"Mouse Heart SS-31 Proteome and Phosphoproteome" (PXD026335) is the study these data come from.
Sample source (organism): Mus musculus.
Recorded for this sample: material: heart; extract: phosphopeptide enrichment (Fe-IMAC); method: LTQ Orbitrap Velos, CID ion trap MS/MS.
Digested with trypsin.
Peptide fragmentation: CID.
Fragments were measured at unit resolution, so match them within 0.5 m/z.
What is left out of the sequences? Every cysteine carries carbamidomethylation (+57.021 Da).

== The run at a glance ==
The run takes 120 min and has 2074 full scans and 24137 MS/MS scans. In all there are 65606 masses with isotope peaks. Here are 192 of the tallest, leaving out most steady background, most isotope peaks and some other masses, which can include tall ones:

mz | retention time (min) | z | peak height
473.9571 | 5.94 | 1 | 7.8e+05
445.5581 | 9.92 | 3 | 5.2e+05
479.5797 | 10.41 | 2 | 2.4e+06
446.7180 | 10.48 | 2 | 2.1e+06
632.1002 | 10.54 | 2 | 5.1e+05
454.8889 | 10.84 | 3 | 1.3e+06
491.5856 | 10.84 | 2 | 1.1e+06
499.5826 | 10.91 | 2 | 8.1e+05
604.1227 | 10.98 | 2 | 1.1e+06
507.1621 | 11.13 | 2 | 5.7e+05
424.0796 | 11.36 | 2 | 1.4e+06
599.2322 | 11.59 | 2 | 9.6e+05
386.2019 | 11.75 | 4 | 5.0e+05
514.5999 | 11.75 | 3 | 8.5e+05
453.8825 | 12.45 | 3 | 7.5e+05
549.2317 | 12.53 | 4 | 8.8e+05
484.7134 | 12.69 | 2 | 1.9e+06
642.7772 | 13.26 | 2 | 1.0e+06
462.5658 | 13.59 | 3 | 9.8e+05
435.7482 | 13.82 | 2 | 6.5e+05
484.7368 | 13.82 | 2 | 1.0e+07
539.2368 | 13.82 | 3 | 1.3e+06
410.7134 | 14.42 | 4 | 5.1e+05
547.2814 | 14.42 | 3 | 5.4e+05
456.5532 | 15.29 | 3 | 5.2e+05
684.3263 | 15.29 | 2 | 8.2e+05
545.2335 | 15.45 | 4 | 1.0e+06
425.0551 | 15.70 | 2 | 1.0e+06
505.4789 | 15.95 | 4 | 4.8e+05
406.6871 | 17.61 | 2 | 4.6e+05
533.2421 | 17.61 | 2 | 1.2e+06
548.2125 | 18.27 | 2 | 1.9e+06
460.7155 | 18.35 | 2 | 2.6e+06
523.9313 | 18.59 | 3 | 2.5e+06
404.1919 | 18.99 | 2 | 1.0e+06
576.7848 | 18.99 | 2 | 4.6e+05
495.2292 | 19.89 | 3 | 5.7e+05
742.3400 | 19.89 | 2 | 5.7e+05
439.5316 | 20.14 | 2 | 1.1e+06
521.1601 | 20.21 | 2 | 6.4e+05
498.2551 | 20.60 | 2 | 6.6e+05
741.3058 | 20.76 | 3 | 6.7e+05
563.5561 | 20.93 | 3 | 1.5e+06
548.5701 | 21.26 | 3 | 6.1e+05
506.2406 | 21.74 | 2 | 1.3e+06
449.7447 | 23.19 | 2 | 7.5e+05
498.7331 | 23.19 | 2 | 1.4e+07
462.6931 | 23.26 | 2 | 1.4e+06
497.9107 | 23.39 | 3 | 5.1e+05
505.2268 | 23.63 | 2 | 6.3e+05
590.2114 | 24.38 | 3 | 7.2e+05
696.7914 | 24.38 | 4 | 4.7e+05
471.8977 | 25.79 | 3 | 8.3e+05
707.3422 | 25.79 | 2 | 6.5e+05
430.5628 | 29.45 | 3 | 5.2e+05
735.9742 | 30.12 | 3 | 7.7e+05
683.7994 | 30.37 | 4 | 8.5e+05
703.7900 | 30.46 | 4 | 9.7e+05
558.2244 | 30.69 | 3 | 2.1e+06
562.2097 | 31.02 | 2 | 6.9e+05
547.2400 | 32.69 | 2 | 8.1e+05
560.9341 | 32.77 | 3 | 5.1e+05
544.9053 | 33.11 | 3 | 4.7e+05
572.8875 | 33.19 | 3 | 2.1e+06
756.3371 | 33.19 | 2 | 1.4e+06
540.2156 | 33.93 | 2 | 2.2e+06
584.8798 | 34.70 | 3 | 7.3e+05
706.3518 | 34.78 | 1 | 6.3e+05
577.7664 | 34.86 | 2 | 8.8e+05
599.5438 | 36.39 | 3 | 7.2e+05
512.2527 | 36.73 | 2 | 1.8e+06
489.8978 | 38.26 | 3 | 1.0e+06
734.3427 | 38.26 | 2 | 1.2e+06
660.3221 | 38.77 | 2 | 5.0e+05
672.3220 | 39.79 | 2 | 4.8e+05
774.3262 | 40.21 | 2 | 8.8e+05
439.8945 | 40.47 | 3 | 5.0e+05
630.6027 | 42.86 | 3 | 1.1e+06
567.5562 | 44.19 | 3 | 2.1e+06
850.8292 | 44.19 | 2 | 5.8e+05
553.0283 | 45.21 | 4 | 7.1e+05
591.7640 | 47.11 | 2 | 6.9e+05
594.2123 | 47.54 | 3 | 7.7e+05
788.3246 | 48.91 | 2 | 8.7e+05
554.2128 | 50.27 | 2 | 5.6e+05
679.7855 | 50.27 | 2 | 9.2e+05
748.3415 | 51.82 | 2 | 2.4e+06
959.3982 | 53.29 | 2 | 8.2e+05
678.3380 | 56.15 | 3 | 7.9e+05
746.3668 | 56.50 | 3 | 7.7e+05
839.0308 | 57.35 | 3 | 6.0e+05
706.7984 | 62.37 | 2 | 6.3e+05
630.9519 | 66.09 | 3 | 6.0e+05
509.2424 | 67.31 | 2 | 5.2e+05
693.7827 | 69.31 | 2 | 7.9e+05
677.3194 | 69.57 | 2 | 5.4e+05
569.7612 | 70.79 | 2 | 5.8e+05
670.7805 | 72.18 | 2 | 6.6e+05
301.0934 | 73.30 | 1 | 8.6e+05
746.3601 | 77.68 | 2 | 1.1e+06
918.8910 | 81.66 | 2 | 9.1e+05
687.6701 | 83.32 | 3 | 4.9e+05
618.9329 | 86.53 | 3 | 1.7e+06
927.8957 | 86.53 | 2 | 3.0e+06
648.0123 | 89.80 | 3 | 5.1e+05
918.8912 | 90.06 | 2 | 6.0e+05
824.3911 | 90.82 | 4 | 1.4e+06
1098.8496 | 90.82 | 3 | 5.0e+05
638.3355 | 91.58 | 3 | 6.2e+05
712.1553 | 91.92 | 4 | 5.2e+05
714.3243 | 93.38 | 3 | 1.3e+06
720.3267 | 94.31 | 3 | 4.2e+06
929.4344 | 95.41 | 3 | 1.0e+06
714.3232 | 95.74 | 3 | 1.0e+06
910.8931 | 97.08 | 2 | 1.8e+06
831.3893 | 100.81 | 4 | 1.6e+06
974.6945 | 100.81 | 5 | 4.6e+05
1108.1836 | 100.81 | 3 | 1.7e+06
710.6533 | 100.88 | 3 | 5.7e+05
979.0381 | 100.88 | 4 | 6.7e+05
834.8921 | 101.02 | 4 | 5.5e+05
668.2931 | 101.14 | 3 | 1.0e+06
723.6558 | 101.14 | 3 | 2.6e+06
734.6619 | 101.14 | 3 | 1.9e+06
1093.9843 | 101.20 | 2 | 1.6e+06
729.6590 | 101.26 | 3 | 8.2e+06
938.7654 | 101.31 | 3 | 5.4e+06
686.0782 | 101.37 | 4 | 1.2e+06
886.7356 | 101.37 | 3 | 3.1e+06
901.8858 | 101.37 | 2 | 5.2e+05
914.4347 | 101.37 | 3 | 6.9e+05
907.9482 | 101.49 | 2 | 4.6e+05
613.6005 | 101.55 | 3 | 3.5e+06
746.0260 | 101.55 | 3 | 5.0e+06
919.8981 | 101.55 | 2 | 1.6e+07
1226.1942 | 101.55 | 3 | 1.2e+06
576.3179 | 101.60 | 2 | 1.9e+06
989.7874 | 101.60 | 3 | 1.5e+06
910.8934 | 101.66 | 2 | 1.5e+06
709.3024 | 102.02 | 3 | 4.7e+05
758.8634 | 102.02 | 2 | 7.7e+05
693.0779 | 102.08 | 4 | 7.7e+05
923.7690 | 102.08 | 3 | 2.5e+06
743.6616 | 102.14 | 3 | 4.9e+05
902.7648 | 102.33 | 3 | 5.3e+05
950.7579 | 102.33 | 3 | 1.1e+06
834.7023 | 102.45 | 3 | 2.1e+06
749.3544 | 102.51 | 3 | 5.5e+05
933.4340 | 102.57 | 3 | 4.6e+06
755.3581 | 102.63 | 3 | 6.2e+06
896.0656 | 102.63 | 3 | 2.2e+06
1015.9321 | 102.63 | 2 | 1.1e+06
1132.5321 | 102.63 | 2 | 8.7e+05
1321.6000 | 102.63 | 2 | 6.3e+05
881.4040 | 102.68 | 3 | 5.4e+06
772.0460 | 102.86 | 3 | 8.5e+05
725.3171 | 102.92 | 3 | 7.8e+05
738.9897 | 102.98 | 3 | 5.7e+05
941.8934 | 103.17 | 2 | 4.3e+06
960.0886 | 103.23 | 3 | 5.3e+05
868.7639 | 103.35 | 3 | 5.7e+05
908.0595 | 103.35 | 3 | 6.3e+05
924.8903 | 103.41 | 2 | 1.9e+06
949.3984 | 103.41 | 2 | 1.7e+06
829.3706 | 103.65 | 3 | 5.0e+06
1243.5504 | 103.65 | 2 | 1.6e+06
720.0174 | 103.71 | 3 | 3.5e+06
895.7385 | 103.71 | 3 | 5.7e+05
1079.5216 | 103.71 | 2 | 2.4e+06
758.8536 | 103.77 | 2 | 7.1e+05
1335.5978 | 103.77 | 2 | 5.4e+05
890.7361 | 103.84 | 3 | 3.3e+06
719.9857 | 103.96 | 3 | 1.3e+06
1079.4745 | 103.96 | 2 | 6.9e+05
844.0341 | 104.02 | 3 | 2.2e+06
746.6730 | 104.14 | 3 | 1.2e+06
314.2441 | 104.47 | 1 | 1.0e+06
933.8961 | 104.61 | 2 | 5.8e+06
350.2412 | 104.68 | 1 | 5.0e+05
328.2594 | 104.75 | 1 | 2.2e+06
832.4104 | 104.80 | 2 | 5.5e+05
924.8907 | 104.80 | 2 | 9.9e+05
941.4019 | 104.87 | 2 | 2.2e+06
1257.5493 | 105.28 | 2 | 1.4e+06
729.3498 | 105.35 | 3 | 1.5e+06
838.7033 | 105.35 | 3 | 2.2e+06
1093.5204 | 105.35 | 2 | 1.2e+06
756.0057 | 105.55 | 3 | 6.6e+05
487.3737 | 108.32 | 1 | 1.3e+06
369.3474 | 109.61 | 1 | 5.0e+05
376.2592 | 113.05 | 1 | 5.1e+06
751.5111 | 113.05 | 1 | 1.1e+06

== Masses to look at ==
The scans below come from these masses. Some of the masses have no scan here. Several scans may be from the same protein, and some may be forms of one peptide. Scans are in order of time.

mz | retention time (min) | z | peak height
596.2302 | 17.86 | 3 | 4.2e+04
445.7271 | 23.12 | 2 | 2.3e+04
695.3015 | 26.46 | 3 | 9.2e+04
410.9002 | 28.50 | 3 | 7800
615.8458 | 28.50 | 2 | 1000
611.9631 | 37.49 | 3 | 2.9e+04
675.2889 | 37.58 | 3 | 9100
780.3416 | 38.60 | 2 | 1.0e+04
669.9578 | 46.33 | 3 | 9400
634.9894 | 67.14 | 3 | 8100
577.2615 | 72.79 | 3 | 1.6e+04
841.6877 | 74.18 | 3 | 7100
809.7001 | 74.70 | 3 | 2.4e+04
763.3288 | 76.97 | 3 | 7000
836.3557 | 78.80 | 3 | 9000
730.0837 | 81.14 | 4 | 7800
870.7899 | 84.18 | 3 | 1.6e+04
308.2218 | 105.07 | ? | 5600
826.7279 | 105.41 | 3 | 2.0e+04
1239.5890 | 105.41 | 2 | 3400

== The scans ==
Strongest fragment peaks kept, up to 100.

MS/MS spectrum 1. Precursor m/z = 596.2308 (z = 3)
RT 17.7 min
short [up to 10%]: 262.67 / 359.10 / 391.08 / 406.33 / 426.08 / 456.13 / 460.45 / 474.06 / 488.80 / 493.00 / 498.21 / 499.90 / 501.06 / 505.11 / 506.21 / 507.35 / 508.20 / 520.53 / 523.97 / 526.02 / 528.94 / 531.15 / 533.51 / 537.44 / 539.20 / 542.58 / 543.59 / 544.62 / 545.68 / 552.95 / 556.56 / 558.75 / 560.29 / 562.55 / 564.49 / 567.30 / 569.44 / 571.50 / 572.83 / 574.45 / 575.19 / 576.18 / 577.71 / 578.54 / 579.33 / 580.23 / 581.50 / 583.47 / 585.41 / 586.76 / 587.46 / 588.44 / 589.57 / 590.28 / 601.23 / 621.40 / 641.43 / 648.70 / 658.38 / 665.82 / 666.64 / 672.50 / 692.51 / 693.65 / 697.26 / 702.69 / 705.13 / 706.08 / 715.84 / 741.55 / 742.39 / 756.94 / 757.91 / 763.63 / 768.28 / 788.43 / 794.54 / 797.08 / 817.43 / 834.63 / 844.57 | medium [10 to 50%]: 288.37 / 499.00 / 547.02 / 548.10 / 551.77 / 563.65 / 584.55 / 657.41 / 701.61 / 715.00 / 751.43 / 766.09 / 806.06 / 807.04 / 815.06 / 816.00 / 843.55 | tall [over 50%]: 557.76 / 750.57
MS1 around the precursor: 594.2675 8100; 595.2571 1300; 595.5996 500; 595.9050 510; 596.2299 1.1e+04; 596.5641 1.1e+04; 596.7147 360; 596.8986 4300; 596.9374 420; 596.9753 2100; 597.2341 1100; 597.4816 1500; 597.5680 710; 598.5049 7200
Best hit: TGEADLSHTSS[+79.9663]DDESR (confidence 55%); TGEADLSHTS[+79.9663]SDDESR (confidence 30%); TGEADLSHT[+79.9663]SSDDESR (confidence 10%)
The peaks do not settle the modification site.
From: Obscurin (Obscn, A2AAJ9)
Ions assigned (top candidate): {"b3": 288.37, "y10-H3PO4(2+)": 551.77, "precursor-H3PO4(3+)": 563.65, "b6": 587.46, "y5": 621.40, "y11(2+)": 657.41, "y13-H3PO4(2+)": 701.61, "y12(2+)": 715.00, "y13-H2O(2+)": 741.55, "y13(2+)": 750.57, "y14-H3PO4(2+)": 766.09, "y6": 788.43, "y14-H2O(2+)": 806.06, "y14(2+)": 815.06, "y15(2+)": 843.55}

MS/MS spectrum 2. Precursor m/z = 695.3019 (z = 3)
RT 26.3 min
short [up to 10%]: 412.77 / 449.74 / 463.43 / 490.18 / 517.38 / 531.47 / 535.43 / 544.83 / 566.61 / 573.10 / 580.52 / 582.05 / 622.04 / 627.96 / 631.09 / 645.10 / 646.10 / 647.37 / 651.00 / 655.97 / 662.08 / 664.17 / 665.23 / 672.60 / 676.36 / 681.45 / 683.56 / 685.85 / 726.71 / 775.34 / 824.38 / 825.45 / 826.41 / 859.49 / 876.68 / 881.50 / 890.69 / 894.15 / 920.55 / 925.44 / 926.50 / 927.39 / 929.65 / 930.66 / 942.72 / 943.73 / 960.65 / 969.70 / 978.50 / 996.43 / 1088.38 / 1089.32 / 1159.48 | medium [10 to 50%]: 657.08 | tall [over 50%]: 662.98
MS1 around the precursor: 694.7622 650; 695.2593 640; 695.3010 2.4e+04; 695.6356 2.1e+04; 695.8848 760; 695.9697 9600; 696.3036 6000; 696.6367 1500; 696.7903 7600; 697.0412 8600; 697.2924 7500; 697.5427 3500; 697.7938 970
Best hit: unidentified

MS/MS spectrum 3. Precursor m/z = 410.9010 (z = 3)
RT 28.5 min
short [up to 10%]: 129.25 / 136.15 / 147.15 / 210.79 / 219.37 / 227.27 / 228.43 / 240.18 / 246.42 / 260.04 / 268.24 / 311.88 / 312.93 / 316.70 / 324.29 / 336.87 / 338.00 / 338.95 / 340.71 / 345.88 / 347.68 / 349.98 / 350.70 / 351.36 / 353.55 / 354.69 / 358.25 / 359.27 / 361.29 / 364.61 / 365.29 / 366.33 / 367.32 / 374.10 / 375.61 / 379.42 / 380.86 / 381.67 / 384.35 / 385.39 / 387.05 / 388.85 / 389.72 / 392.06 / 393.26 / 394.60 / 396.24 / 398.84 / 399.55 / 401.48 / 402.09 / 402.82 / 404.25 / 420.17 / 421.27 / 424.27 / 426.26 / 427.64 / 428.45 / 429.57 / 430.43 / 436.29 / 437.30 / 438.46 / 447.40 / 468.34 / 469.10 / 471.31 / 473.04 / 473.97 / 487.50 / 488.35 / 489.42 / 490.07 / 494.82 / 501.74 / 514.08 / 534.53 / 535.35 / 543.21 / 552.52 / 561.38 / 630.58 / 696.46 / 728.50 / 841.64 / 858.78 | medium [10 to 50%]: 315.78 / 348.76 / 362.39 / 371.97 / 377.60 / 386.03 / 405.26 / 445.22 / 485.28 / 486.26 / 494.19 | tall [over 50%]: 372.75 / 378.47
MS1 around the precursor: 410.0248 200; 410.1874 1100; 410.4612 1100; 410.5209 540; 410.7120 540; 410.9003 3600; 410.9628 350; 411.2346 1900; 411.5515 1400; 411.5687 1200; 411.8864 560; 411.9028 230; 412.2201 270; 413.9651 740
Best hit: KKPT[+79.9663]PIIPEK (confidence 90%)
From: Cordon-bleu protein-like 1 (Cobll1, Q3UMF0)
Ions assigned: {"b6-H3PO4(2+)": 324.29, "y6(2+)": 348.76, "b9(3+) or y9-H2O(3+)": 362.39, "precursor-H3PO4(3+)": 378.47, "b7-H3PO4(2+)": 380.86, "precursor-H2O(3+)": 405.26, "b4-H3PO4": 437.30, "y4": 486.26, "b9-H3PO4(2+)": 494.19, "y6": 696.46}

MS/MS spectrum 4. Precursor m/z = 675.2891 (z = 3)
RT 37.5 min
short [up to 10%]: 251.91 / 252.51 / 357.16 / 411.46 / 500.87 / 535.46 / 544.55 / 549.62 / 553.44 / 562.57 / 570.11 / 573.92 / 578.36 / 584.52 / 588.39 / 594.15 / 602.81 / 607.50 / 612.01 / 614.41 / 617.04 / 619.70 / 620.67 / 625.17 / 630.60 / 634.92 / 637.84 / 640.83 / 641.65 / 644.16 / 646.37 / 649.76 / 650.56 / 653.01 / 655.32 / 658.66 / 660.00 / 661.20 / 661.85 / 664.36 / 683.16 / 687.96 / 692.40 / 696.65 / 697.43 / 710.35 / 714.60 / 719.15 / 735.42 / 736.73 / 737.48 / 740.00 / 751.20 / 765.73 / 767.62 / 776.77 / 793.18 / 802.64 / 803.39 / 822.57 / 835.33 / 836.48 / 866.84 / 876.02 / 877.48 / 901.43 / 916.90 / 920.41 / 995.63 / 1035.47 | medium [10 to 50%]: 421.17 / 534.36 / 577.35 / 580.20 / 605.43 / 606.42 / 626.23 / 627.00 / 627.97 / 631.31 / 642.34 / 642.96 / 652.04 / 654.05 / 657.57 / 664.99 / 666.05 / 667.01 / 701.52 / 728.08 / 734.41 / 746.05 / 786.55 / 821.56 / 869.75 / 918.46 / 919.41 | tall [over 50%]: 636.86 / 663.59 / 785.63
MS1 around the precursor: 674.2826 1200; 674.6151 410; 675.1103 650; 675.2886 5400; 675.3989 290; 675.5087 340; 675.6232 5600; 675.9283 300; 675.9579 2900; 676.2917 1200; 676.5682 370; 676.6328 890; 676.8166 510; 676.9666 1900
Best hit: STS[+79.9663]VDDTDKSSSEAIM[+15.9949]VR (confidence 85%); S[+79.9663]TSVDDTDKSSSEAIM[+15.9949]VR (confidence 5%)
The peaks do not settle the modification site.
From: Cordon-bleu protein-like 1 (Cobll1, Q3UMF0)
Ions assigned (top candidate): {"b4-H3PO4": 357.16, "y3": 421.17, "y4": 534.36, "y4+i": 535.46, "y5-NH3": 588.39, "y5": 605.43, "y5+i": 606.42, "b12-H2O(2+)": 636.86, "precursor-H3PO4(3+)": 642.96, "b13-H2O(2+)": 701.52, "b13(2+)": 710.35, "y13(2+)": 728.08, "y6": 734.41, "y6+i": 735.42, "b14(2+)": 746.05, "y14(2+)": 785.63, "y7": 821.56, "y7+i": 822.57, "y15(2+)": 835.33, "y16-H3PO4(2+)": 869.75, "b8": 901.43, "y16(2+)": 918.46, "y9": 995.63}

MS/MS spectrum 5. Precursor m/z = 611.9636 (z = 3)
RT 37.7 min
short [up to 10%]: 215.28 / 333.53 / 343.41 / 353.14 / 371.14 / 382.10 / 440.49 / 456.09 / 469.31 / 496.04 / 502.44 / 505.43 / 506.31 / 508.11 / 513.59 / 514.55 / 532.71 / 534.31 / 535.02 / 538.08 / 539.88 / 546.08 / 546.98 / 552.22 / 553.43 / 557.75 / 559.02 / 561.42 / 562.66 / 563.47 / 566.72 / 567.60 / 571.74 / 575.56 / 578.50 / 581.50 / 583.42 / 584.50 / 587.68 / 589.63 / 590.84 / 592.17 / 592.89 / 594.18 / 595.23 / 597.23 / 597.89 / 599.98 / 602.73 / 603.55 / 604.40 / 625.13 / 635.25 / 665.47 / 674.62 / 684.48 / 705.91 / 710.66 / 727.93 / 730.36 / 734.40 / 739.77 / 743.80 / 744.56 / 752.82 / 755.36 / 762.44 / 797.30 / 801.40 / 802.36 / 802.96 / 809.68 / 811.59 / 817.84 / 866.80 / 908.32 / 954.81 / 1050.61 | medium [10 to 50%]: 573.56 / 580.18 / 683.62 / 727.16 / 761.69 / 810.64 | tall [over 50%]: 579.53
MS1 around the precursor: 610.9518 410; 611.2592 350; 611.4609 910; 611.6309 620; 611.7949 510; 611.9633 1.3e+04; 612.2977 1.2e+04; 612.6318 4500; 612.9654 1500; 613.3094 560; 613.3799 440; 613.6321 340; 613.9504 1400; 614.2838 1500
Best hit: TLS[+79.9663]SPTGTETNPPKAPR (confidence 75%); TLSS[+79.9663]PTGTETNPPKAPR (confidence 20%)
The peaks do not settle the modification site.
From: Cordon-bleu protein-like 1 (Cobll1, Q3UMF0)
Ions assigned (top candidate): {"precursor-H3PO4(3+)": 579.53, "y11(2+)": 584.50, "y13(2+)": 683.62, "y14(2+)": 727.16, "y15-H3PO4(2+)": 761.69, "y15(2+)": 810.64}

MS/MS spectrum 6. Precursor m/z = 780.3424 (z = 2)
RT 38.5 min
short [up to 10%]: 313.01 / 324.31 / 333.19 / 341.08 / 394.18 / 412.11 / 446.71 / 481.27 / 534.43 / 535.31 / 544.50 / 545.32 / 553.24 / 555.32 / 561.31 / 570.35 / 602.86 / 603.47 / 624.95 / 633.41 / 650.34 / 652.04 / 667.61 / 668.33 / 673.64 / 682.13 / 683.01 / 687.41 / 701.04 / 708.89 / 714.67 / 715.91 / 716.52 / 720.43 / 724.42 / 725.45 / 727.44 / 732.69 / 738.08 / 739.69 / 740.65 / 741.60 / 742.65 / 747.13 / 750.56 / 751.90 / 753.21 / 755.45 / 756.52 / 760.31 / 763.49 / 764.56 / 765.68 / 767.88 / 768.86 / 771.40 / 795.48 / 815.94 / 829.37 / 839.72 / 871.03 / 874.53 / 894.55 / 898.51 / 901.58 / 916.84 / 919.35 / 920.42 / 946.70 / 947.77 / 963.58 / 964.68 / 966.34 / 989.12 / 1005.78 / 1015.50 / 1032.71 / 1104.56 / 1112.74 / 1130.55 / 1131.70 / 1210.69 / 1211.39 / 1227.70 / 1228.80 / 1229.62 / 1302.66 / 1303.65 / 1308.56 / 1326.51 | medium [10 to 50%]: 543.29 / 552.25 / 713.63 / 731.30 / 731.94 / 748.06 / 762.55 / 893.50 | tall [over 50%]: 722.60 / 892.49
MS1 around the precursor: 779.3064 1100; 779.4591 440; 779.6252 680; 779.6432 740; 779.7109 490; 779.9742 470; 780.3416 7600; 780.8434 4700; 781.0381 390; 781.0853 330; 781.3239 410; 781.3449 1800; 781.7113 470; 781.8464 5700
Best hit: EQTAS[+79.9663]APAT[+79.9663]PLVSK (confidence 80%); EQT[+79.9663]ASAPAT[+79.9663]PLVSK (confidence 15%)
The peaks do not settle the modification site.
From: Cordon-bleu protein-like 1 (Cobll1, Q3UMF0)
Ions assigned (top candidate): {"b4-H2O": 412.11, "y5": 543.29, "y11-H3PO4(2+)": 552.25, "b6-H3PO4": 570.35, "b6-H2O": 650.34, "b6": 668.33, "y6": 724.42, "y6+i": 725.45, "precursor-H3PO4(2+)": 731.30, "y8-H2O": 874.53, "y8": 892.49, "y8+i": 893.50, "b9-H3PO4": 919.35, "b9-H3PO4+i": 920.42, "y9": 963.58, "y10": 1130.55, "y10+i": 1131.70, "y12": 1302.66, "y12+i": 1303.65, "b12-H2O": 1308.56}

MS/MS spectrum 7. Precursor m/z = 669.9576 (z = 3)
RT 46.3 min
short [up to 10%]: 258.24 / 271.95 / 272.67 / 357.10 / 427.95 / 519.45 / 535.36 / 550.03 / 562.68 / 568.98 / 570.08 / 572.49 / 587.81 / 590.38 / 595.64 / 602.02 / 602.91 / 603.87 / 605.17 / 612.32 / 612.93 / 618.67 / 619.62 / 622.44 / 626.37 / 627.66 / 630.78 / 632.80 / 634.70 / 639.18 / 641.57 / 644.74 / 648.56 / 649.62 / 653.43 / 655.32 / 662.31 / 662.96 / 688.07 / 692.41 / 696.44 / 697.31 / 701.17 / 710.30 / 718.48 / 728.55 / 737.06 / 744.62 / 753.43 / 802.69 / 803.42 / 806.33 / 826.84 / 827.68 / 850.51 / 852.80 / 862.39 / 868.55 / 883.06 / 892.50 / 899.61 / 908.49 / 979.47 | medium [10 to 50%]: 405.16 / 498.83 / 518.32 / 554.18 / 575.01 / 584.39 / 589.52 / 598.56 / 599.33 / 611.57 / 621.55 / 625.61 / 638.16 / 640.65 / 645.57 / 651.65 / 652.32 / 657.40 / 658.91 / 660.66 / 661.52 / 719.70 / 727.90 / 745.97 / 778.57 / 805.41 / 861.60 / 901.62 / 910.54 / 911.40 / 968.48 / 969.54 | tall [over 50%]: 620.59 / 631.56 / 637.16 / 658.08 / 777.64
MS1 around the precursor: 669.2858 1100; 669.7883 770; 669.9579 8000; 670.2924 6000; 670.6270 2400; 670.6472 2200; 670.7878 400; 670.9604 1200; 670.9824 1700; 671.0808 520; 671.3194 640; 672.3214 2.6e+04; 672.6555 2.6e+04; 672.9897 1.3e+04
Against scan 4, this peptide measures about 15.99 Da lighter. Recurring here: that scan's b14(2+). Shifted by that mass: that scan's y3 to 405.16, y4 to 518.32, y5 to 589.52, y6 to 718.48, y7 to 805.41.
Best hit: STS[+79.9663]VDDTDKSSSEAIMVR (confidence 80%); S[+79.9663]TSVDDTDKSSSEAIMVR (confidence 10%); ST[+79.9663]SVDDTDKSSSEAIMVR (confidence 5%)
The peaks do not settle the modification site.
From: Cordon-bleu protein-like 1 (Cobll1, Q3UMF0)
Ions assigned (top candidate): {"b4-H3PO4": 357.10, "y3": 405.16, "y4": 518.32, "y4+i": 519.45, "y10(2+)": 554.18, "y5": 589.52, "y5+i": 590.38, "y11(2+)": 611.57, "precursor-H3PO4(3+)": 637.16, "y6": 718.48, "b14(2+)": 745.97, "b15-H3PO4(2+)": 753.43, "y14(2+)": 777.64, "y7": 805.41, "y7+i": 806.33, "y15(2+)": 826.84, "y16-H3PO4(2+)": 861.60, "y8": 892.50, "y16(2+)": 910.54, "y9": 979.47}

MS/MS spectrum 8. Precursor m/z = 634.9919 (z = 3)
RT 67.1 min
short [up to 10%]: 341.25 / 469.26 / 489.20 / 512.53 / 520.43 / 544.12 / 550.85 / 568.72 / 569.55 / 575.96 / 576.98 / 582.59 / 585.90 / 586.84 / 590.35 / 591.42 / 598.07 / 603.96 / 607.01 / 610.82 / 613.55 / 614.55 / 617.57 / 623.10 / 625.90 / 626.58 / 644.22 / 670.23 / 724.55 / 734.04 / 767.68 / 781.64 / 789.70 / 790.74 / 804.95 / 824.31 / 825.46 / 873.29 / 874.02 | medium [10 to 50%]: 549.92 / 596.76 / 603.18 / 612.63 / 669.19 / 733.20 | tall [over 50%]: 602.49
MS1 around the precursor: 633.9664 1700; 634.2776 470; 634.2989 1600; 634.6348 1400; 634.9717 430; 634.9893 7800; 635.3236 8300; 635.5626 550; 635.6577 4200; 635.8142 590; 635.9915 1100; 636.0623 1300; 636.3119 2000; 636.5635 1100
Best hit: TGS[+79.9663]LQLSSTSIGTSSLKR (confidence 75%); T[+79.9663]GSLQLSSTSIGTSSLKR (confidence 15%)
The peaks do not settle the modification site.
From: Cordon-bleu protein-like 1 (Cobll1, Q3UMF0)
Ions assigned (top candidate): {"y16-H3PO4(3+)": 549.92, "precursor-H3PO4(3+)": 602.49, "y12-H2O(2+)": 603.18, "b12(2+)": 607.01, "y12(2+)": 612.63, "y13(2+) or b7-H3PO4": 669.19, "y14(2+)": 733.20, "y15(2+)": 789.70, "y16(2+)": 873.29}

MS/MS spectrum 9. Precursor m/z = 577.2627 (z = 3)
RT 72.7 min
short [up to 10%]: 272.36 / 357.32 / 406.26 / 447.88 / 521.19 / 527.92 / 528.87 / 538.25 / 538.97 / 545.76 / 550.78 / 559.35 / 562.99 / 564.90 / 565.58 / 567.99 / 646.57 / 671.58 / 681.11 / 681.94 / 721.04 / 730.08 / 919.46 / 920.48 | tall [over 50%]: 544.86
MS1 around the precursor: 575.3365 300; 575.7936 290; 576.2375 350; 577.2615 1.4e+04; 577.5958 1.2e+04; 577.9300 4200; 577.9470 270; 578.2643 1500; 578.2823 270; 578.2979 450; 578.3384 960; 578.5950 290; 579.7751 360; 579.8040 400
Best hit: RDS[+79.9663]RTDTFSYVFR (confidence 65%); RDSRT[+79.9663]DTFSYVFR (confidence 25%)
The peaks do not settle the modification site.
From: Obscurin (Obscn, A2AAJ9)
Ions assigned (top candidate): {"b6-H3PO4(2+)": 357.32, "precursor-H3PO4(3+)": 544.86, "y11-H3PO4(2+)": 681.11}

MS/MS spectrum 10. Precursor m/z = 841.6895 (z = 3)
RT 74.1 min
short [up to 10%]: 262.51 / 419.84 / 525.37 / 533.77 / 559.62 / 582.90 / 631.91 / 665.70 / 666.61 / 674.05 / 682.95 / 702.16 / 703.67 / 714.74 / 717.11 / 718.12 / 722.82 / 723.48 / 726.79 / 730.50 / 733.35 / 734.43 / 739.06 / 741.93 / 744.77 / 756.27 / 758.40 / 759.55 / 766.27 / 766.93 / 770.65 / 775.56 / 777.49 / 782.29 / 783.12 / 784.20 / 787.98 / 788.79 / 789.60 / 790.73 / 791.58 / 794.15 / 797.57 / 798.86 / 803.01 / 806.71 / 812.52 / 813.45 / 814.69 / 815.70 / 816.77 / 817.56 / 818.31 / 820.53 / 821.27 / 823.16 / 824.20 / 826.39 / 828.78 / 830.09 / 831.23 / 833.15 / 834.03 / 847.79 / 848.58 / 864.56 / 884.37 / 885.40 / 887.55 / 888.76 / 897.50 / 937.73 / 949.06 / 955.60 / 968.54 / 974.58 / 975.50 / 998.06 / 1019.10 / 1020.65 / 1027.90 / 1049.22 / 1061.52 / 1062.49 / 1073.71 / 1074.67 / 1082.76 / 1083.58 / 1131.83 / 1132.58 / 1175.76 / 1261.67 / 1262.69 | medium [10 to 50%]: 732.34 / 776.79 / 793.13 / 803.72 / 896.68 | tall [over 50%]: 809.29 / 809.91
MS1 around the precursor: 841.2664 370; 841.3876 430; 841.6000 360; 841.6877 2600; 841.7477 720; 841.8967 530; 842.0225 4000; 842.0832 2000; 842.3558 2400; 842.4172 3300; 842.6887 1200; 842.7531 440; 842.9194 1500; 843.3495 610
Best hit: RM[+15.9949]S[+79.9663]REPT[+79.9663]LDSISELPEEDSR (confidence 95%)
From: Obscurin (Obscn, A2AAJ9)
Ions assigned: {"b9-H3PO4(2+)": 582.90, "y6": 732.34, "y6+i": 733.35, "b5": 756.27, "precursor-H3PO4(3+)": 809.29, "b14-H3PO4(2+)": 847.79, "y15(2+)": 884.37, "b14(2+)": 896.68, "y16(2+)": 949.06, "y8": 974.58, "y8+i": 975.50, "y9": 1061.52, "y9+i": 1062.49, "b18-H3PO4(2+)": 1082.76, "y11": 1261.67, "y11+i": 1262.69}

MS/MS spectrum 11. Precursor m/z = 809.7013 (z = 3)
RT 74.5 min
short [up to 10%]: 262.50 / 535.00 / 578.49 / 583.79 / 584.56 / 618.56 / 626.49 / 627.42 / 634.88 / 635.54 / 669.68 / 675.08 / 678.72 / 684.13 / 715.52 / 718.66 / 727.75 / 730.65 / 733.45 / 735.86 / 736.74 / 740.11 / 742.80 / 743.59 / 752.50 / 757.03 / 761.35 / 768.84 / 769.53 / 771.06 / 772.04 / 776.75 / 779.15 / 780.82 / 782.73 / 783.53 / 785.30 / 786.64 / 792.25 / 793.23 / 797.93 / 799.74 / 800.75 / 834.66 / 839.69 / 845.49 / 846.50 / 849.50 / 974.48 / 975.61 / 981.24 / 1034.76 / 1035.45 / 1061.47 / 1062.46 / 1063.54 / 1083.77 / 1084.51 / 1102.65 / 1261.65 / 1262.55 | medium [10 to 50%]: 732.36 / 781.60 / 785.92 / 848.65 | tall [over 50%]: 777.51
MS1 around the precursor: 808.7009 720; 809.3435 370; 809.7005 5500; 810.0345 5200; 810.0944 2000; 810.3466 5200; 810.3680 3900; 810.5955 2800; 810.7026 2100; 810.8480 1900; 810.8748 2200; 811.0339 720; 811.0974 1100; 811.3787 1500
Against scan 10, this peptide measures about 95.96 Da lighter. Shared peaks include scan 10's y6 and y9. Moved by the same mass, divided by the ion's charge: that scan's b14(2+) to 848.65.
Best hit: RMS[+79.9663]REPTLDSISELPEEDSR (confidence 60%); RMSREPT[+79.9663]LDSISELPEEDSR (confidence 25%)
The peaks do not settle the modification site.
From: Obscurin (Obscn, A2AAJ9)
Ions assigned (top candidate): {"b9-H3PO4(2+)": 535.00, "b11(2+)": 684.13, "y6": 732.36, "y6+i": 733.45, "b13-H3PO4(2+)": 742.80, "precursor-H3PO4(3+)": 777.51, "b13(2+)": 792.25, "b14-H3PO4(2+)": 799.74, "y7": 845.49, "y7+i": 846.50, "b14(2+)": 848.65, "b18-H3PO4(2+)": 1034.76, "y9": 1061.47, "y9+i": 1062.46, "b18(2+)": 1083.77}

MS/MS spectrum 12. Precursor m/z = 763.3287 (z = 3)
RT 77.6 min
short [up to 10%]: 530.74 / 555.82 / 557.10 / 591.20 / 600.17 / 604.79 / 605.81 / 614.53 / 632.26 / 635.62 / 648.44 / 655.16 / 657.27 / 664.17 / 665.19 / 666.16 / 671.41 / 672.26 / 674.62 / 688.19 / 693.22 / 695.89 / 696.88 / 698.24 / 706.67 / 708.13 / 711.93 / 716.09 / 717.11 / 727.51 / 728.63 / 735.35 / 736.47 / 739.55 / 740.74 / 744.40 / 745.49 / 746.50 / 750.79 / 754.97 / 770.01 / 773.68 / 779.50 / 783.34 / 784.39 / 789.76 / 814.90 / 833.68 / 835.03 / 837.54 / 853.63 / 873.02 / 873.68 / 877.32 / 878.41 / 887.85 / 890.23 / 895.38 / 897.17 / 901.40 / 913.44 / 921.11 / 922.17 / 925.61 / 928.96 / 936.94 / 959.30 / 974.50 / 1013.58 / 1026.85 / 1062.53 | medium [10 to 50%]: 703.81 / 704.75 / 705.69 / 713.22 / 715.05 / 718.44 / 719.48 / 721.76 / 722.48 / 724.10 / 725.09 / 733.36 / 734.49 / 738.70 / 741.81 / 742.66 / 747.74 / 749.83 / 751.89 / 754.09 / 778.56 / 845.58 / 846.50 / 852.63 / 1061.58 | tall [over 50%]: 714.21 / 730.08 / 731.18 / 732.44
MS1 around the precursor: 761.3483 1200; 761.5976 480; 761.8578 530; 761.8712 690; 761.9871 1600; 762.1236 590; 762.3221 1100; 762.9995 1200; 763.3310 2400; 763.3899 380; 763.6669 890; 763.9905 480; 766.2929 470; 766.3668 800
Best hit: none found

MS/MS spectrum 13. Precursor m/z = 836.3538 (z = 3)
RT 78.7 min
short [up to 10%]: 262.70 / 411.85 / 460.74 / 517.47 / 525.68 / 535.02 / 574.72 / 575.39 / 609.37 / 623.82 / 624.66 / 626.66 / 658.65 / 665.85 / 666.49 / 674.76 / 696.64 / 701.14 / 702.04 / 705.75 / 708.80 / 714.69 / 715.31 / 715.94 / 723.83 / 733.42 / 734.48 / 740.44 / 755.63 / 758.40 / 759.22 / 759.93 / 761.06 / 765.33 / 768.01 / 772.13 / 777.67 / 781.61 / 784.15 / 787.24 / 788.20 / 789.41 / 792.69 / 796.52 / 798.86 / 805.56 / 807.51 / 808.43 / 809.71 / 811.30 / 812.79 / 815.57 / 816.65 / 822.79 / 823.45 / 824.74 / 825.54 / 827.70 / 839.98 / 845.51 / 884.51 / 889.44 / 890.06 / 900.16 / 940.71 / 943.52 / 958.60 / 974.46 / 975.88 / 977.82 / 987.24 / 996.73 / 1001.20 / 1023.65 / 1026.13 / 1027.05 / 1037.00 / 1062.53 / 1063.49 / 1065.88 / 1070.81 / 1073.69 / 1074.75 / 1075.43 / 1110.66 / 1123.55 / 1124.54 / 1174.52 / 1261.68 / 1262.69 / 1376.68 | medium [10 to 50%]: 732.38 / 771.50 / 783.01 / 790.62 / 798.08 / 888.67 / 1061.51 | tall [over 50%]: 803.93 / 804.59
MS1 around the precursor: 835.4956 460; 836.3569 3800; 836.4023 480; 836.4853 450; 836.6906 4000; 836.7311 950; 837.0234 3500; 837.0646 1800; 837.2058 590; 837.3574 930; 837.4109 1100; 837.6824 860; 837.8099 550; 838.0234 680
Compared with scan 10, this peptide measures about 16.01 Da lighter. Shared peaks include that scan's y6, y8, y9, y11 and y15(2+). Shifted by that mass, divided by the ion's charge: that scan's b5 to 740.44, b14(2+) to 888.67.
Best hit: RMS[+79.9663]REPT[+79.9663]LDSISELPEEDSR (confidence 99%)
From: Obscurin (Obscn, A2AAJ9)
Ions assigned: {"b7-H3PO4(2+)": 460.74, "b8-H3PO4(2+)": 517.47, "b9(2+)": 623.82, "b11(2+)": 723.83, "y6": 732.38, "y6+i": 733.42, "b5": 740.44, "b13-H3PO4(2+)": 783.01, "precursor-H3PO4(3+)": 803.93, "y7": 845.51, "y15(2+)": 884.51, "b14(2+)": 888.67, "y8": 974.46, "y9": 1061.51, "y9+i": 1062.53, "b18-H3PO4(2+)": 1074.75, "y18(2+)": 1110.66, "y11": 1261.68, "y11+i": 1262.69}

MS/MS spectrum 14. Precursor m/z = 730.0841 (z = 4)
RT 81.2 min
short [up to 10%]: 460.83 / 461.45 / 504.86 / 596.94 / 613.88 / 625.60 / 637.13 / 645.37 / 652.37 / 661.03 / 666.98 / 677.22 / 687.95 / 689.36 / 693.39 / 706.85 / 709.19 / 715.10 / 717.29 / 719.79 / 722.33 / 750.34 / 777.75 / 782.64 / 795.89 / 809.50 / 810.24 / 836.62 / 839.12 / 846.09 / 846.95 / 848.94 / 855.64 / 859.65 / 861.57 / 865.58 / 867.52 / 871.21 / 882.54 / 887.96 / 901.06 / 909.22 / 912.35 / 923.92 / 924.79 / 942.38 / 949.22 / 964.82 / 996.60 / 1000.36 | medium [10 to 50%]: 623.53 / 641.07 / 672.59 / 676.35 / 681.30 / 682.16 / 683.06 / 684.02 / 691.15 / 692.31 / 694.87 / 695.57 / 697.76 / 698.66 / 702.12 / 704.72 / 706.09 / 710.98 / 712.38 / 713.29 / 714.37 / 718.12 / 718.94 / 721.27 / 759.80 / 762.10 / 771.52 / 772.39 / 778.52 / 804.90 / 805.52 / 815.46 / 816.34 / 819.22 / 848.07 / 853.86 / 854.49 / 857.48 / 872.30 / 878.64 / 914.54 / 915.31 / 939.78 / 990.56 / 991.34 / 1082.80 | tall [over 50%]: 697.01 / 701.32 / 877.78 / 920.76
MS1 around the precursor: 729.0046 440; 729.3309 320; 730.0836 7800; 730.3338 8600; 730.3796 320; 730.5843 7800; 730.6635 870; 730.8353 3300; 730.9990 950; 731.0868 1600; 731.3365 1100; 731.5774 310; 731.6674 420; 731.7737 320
Best hit: T[+79.9663]GEADLSHTSSDDESRAGTPSLVTYLK (confidence 50%); TGEADLSHTS[+79.9663]SDDESRAGTPSLVTYLK (confidence 15%); TGEADLS[+79.9663]HTSSDDESRAGTPSLVTYLK (confidence 15%); TGEADLSHTSS[+79.9663]DDESRAGTPSLVTYLK (confidence 5%)
The peaks do not settle the modification site.
From: Obscurin (Obscn, A2AAJ9)
Ions assigned (top candidate): {"y5": 623.53, "y13(2+)": 697.01, "b14-H3PO4(2+)": 714.37, "y15(2+)": 819.22, "y8 or b17(2+)": 920.76, "b18-H2O(2+)": 939.78}

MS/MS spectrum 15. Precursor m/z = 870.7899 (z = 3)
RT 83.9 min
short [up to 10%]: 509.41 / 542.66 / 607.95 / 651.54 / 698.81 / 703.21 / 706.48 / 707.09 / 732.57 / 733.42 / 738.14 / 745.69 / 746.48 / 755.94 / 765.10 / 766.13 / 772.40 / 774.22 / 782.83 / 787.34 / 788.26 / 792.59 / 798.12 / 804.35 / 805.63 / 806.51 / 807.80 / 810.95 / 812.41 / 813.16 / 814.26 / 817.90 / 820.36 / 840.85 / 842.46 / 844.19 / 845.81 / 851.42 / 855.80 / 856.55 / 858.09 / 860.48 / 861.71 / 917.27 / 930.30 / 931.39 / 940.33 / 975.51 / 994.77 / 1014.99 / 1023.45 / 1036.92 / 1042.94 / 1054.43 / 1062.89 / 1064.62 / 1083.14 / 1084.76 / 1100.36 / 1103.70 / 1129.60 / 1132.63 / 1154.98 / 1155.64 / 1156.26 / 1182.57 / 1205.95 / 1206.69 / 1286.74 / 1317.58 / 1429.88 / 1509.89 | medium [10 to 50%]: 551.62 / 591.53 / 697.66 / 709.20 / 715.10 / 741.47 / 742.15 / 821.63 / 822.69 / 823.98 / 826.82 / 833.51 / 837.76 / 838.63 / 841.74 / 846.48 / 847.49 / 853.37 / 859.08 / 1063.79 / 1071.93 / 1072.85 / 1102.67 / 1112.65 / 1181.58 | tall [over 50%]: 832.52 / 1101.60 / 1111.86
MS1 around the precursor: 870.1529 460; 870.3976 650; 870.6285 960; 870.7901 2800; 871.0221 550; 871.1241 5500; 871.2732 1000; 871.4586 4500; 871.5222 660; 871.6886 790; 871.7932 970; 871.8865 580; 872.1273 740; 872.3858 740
Best hit: AETS[+79.9663]PPPVAAKPVALPGSQGTSLNLK (confidence 90%); AET[+79.9663]SPPPVAAKPVALPGSQGTSLNLK (confidence 5%)
The peaks do not settle the modification site.
From: Cordon-bleu protein-like 1 (Cobll1, Q3UMF0)
Ions assigned (top candidate): {"y11(2+)": 551.62, "b15-H3PO4(2+)": 706.48, "y22(3+)": 715.10, "y15(2+)": 741.47, "y24(3+) or b16(2+)": 804.35, "y16(2+)": 805.63, "b18-H3PO4(2+)": 826.82, "b17(2+) or b9-H3PO4": 832.52, "y8-H2O": 842.46, "y8": 860.48, "b9": 930.30, "y22(2+)": 1071.93, "y11": 1101.60, "y11+i": 1102.67, "b11": 1129.60, "b15": 1509.89}

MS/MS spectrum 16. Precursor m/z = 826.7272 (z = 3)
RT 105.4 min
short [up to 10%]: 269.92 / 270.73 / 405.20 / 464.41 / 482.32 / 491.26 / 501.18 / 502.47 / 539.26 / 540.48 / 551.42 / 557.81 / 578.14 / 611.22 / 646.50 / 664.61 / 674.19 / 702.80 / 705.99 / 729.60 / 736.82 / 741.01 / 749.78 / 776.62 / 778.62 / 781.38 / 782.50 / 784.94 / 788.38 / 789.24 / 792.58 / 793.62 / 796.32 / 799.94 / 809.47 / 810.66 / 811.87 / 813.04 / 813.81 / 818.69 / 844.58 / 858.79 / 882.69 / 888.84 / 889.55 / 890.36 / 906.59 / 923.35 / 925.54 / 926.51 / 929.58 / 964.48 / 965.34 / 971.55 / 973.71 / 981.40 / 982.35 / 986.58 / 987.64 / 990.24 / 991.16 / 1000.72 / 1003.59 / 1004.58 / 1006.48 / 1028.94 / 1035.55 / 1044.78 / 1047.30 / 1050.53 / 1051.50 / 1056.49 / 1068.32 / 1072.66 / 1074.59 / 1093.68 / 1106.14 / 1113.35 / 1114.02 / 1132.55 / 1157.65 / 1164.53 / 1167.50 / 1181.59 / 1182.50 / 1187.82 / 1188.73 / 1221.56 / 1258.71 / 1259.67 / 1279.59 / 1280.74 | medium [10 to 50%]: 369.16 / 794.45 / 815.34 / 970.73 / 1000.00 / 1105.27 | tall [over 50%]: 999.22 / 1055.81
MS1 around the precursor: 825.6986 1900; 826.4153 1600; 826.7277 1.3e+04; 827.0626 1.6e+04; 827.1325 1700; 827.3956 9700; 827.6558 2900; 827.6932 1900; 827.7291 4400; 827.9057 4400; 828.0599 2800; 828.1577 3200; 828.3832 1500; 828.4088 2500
Best hit: [+27.9949]-GALVLGYEGWLAGYQM[+15.9949]NFETSK (confidence 85%)
From: Non-selective voltage-gated ion channel VDAC1 (Vdac1, Q60932)
Ions assigned: {"b4": 369.16, "b5": 482.32, "b6": 539.26, "y11(2+)": 646.50, "y12(2+)": 702.80, "y14-H2O(2+)": 815.34, "y15(2+)": 888.84, "y16(2+)": 970.73, "y17(2+)": 999.22, "y18(2+)": 1055.81, "b10-H2O": 1056.49, "b19(2+)": 1072.66, "y19(2+)": 1105.27, "b12": 1258.71, "b12+i": 1259.67}

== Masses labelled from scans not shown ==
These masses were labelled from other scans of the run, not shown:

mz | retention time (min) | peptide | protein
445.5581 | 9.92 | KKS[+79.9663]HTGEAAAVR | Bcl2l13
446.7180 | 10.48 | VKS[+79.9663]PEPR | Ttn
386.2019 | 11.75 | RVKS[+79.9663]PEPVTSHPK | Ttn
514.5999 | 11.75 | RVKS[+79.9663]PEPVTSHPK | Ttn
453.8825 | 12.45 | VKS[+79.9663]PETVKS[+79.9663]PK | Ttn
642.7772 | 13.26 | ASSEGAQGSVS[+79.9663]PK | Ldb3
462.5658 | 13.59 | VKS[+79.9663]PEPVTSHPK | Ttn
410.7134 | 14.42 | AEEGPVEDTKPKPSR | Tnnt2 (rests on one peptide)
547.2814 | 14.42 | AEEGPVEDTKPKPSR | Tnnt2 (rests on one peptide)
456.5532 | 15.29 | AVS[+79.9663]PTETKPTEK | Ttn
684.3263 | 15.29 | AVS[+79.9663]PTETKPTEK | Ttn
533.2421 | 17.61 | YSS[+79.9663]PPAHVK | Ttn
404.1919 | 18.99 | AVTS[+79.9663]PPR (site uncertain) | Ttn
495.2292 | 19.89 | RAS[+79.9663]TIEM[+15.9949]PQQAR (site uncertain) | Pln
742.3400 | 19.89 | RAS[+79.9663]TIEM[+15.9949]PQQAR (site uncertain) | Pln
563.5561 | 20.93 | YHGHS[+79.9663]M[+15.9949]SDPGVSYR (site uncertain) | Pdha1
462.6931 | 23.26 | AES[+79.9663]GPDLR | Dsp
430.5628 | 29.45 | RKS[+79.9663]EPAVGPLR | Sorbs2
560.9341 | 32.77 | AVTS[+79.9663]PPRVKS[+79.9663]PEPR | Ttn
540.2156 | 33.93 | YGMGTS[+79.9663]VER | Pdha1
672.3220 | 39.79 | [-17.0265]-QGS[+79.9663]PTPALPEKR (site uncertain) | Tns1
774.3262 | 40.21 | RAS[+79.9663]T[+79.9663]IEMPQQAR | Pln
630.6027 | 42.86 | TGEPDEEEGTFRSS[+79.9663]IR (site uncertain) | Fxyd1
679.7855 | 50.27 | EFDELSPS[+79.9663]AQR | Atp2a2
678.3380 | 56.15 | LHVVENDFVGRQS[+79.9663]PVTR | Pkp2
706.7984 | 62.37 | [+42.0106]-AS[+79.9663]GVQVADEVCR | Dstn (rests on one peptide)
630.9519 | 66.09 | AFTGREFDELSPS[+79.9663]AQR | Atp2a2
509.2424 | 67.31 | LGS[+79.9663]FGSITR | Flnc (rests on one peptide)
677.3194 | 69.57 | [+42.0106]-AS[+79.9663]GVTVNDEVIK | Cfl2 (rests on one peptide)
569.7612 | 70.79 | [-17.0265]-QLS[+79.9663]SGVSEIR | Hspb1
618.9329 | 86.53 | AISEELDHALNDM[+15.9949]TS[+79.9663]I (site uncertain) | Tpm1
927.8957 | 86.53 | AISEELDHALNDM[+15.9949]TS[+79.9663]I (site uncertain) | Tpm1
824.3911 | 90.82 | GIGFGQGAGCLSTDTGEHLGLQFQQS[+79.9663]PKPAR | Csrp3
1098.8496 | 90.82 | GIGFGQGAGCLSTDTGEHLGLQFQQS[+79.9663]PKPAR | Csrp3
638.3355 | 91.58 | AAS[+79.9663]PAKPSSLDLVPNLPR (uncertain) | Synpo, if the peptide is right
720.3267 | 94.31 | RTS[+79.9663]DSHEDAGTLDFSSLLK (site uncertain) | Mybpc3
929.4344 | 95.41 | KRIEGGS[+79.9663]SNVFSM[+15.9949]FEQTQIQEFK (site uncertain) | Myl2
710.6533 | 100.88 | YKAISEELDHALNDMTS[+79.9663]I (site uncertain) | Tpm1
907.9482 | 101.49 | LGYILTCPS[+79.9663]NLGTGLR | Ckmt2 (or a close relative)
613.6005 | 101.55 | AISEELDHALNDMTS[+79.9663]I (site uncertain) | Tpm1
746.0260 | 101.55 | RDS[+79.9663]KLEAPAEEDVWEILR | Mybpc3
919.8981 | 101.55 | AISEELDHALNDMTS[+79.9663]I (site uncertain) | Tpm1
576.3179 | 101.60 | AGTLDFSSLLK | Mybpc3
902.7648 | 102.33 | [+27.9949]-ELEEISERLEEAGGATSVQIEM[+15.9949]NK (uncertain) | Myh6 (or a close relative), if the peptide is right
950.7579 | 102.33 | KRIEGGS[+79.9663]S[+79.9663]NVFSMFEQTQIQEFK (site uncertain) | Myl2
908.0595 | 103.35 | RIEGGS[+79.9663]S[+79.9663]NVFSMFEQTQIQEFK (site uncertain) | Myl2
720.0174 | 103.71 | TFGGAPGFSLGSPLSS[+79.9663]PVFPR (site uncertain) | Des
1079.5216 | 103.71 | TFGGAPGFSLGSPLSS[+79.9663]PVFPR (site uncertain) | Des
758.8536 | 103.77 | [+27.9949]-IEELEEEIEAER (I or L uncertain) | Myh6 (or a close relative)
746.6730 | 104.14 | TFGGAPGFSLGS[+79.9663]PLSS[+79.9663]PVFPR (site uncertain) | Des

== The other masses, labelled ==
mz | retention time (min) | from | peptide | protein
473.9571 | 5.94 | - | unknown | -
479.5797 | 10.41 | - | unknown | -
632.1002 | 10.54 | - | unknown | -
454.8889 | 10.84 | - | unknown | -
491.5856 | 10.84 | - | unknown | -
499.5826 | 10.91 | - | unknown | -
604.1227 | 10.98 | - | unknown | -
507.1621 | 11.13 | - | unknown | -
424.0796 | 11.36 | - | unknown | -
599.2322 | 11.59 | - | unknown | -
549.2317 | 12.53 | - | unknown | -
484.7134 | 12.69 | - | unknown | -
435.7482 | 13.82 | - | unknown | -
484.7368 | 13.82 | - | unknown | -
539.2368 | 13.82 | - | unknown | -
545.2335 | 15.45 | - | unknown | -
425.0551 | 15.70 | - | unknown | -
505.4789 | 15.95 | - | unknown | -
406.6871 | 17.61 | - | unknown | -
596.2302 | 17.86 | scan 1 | TGEADLSHTSS[+79.9663]DDESR (site uncertain) | Obscn
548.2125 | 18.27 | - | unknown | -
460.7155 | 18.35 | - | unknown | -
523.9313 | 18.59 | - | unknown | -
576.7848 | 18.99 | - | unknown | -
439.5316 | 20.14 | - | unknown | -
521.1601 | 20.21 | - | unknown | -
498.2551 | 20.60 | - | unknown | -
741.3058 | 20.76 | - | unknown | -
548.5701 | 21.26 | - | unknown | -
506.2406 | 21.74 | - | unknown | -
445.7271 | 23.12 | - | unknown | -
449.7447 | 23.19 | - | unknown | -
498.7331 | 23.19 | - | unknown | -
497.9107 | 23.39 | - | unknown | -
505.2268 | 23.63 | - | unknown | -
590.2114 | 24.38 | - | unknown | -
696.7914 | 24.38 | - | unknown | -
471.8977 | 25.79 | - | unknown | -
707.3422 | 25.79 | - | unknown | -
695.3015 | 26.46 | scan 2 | unknown | -
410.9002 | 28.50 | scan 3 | KKPT[+79.9663]PIIPEK | Cobll1
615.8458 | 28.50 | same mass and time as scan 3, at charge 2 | KKPT[+79.9663]PIIPEK | Cobll1
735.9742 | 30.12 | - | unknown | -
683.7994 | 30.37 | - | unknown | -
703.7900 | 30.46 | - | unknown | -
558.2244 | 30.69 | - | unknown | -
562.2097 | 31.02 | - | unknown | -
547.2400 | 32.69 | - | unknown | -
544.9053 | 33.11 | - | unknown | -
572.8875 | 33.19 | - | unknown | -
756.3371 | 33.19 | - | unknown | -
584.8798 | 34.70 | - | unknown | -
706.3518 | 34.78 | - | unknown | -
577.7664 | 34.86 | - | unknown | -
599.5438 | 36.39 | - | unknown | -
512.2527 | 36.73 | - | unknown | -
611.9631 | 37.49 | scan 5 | TLS[+79.9663]SPTGTETNPPKAPR (site uncertain) | Cobll1
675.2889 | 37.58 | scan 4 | STS[+79.9663]VDDTDKSSSEAIM[+15.9949]VR (site uncertain) | Cobll1
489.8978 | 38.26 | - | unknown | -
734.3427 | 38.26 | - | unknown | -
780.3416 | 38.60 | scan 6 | EQTAS[+79.9663]APAT[+79.9663]PLVSK (site uncertain) | Cobll1
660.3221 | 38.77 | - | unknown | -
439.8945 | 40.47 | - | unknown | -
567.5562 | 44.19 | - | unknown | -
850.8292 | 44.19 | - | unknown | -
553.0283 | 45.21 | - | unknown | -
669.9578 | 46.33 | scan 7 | STS[+79.9663]VDDTDKSSSEAIMVR (site uncertain) | Cobll1
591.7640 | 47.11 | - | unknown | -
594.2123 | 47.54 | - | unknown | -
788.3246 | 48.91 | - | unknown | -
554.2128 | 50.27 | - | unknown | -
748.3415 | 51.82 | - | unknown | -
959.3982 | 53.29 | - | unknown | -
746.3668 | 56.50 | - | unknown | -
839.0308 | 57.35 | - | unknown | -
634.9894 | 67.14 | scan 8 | TGS[+79.9663]LQLSSTSIGTSSLKR (site uncertain) | Cobll1
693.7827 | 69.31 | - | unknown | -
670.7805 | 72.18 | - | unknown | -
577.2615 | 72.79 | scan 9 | RDS[+79.9663]RTDTFSYVFR (site uncertain) | Obscn
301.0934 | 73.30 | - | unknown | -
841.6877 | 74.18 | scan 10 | RM[+15.9949]S[+79.9663]REPT[+79.9663]LDSISELPEEDSR | Obscn
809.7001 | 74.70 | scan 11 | RMS[+79.9663]REPTLDSISELPEEDSR (site uncertain) | Obscn
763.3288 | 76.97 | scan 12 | unknown | -
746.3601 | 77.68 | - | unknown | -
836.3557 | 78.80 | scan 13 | RMS[+79.9663]REPT[+79.9663]LDSISELPEEDSR | Obscn
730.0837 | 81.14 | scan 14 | T[+79.9663]GEADLSHTSSDDESRAGTPSLVTYLK (site uncertain) | Obscn
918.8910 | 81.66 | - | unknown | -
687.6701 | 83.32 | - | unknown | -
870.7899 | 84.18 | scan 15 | AETS[+79.9663]PPPVAAKPVALPGSQGTSLNLK (site uncertain) | Cobll1
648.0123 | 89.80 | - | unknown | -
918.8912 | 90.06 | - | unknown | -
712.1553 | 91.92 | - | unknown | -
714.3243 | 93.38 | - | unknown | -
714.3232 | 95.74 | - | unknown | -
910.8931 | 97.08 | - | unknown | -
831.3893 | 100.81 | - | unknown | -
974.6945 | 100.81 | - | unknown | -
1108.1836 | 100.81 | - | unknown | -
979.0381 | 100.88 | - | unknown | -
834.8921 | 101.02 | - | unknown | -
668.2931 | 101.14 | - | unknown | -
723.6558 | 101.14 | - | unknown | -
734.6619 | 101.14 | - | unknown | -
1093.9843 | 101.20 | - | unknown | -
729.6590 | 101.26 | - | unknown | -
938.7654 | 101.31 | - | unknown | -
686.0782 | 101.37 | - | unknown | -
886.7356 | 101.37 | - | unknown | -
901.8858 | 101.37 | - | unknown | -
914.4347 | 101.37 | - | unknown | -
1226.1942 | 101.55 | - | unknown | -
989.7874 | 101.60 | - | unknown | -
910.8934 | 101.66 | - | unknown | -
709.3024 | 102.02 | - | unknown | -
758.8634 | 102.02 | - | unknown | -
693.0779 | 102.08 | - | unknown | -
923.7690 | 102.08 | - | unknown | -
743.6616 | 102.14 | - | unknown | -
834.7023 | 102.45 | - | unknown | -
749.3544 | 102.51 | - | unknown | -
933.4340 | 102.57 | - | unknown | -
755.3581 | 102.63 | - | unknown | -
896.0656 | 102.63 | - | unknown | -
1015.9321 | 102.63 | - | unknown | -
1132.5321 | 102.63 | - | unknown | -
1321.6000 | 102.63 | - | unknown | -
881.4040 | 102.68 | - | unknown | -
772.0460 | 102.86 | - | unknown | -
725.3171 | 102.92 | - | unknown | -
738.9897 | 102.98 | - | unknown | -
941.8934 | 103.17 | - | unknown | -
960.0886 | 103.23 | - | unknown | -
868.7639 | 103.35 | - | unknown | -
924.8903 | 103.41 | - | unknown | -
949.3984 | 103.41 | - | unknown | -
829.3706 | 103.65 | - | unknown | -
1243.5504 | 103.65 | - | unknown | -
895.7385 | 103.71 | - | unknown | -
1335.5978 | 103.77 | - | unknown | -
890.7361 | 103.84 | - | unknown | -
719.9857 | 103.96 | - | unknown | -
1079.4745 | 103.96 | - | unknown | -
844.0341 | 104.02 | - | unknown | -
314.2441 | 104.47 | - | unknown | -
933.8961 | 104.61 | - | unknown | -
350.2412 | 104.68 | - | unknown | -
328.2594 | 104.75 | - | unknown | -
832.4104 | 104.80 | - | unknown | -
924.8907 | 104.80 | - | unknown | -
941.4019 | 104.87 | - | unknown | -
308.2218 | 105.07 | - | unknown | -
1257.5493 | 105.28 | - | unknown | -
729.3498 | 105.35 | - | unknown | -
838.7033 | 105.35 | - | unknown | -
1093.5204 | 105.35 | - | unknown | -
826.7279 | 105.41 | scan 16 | [+27.9949]-GALVLGYEGWLAGYQM[+15.9949]NFETSK | Vdac1
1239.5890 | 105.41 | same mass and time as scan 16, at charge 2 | [+27.9949]-GALVLGYEGWLAGYQM[+15.9949]NFETSK | Vdac1
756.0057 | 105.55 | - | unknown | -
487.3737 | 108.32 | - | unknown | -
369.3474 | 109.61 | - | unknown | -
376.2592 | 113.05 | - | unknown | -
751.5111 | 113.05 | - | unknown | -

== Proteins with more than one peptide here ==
- Scans 1, 9, 10, 11, 13 and 14: 4 peptides of Obscurin (Obscn, A2AAJ9). These scans cover residues 5697-5716, 5744-5770 and 6885-6897 of its 8886 residues.
- Scans 3, 4, 5, 6, 7, 8 and 15: 6 peptides of Cordon-bleu protein-like 1 (Cobll1, Q3UMF0). These scans cover residues 180-189, 296-309, 364-399, 894-910 and 1089-1114 of its 1273 residues.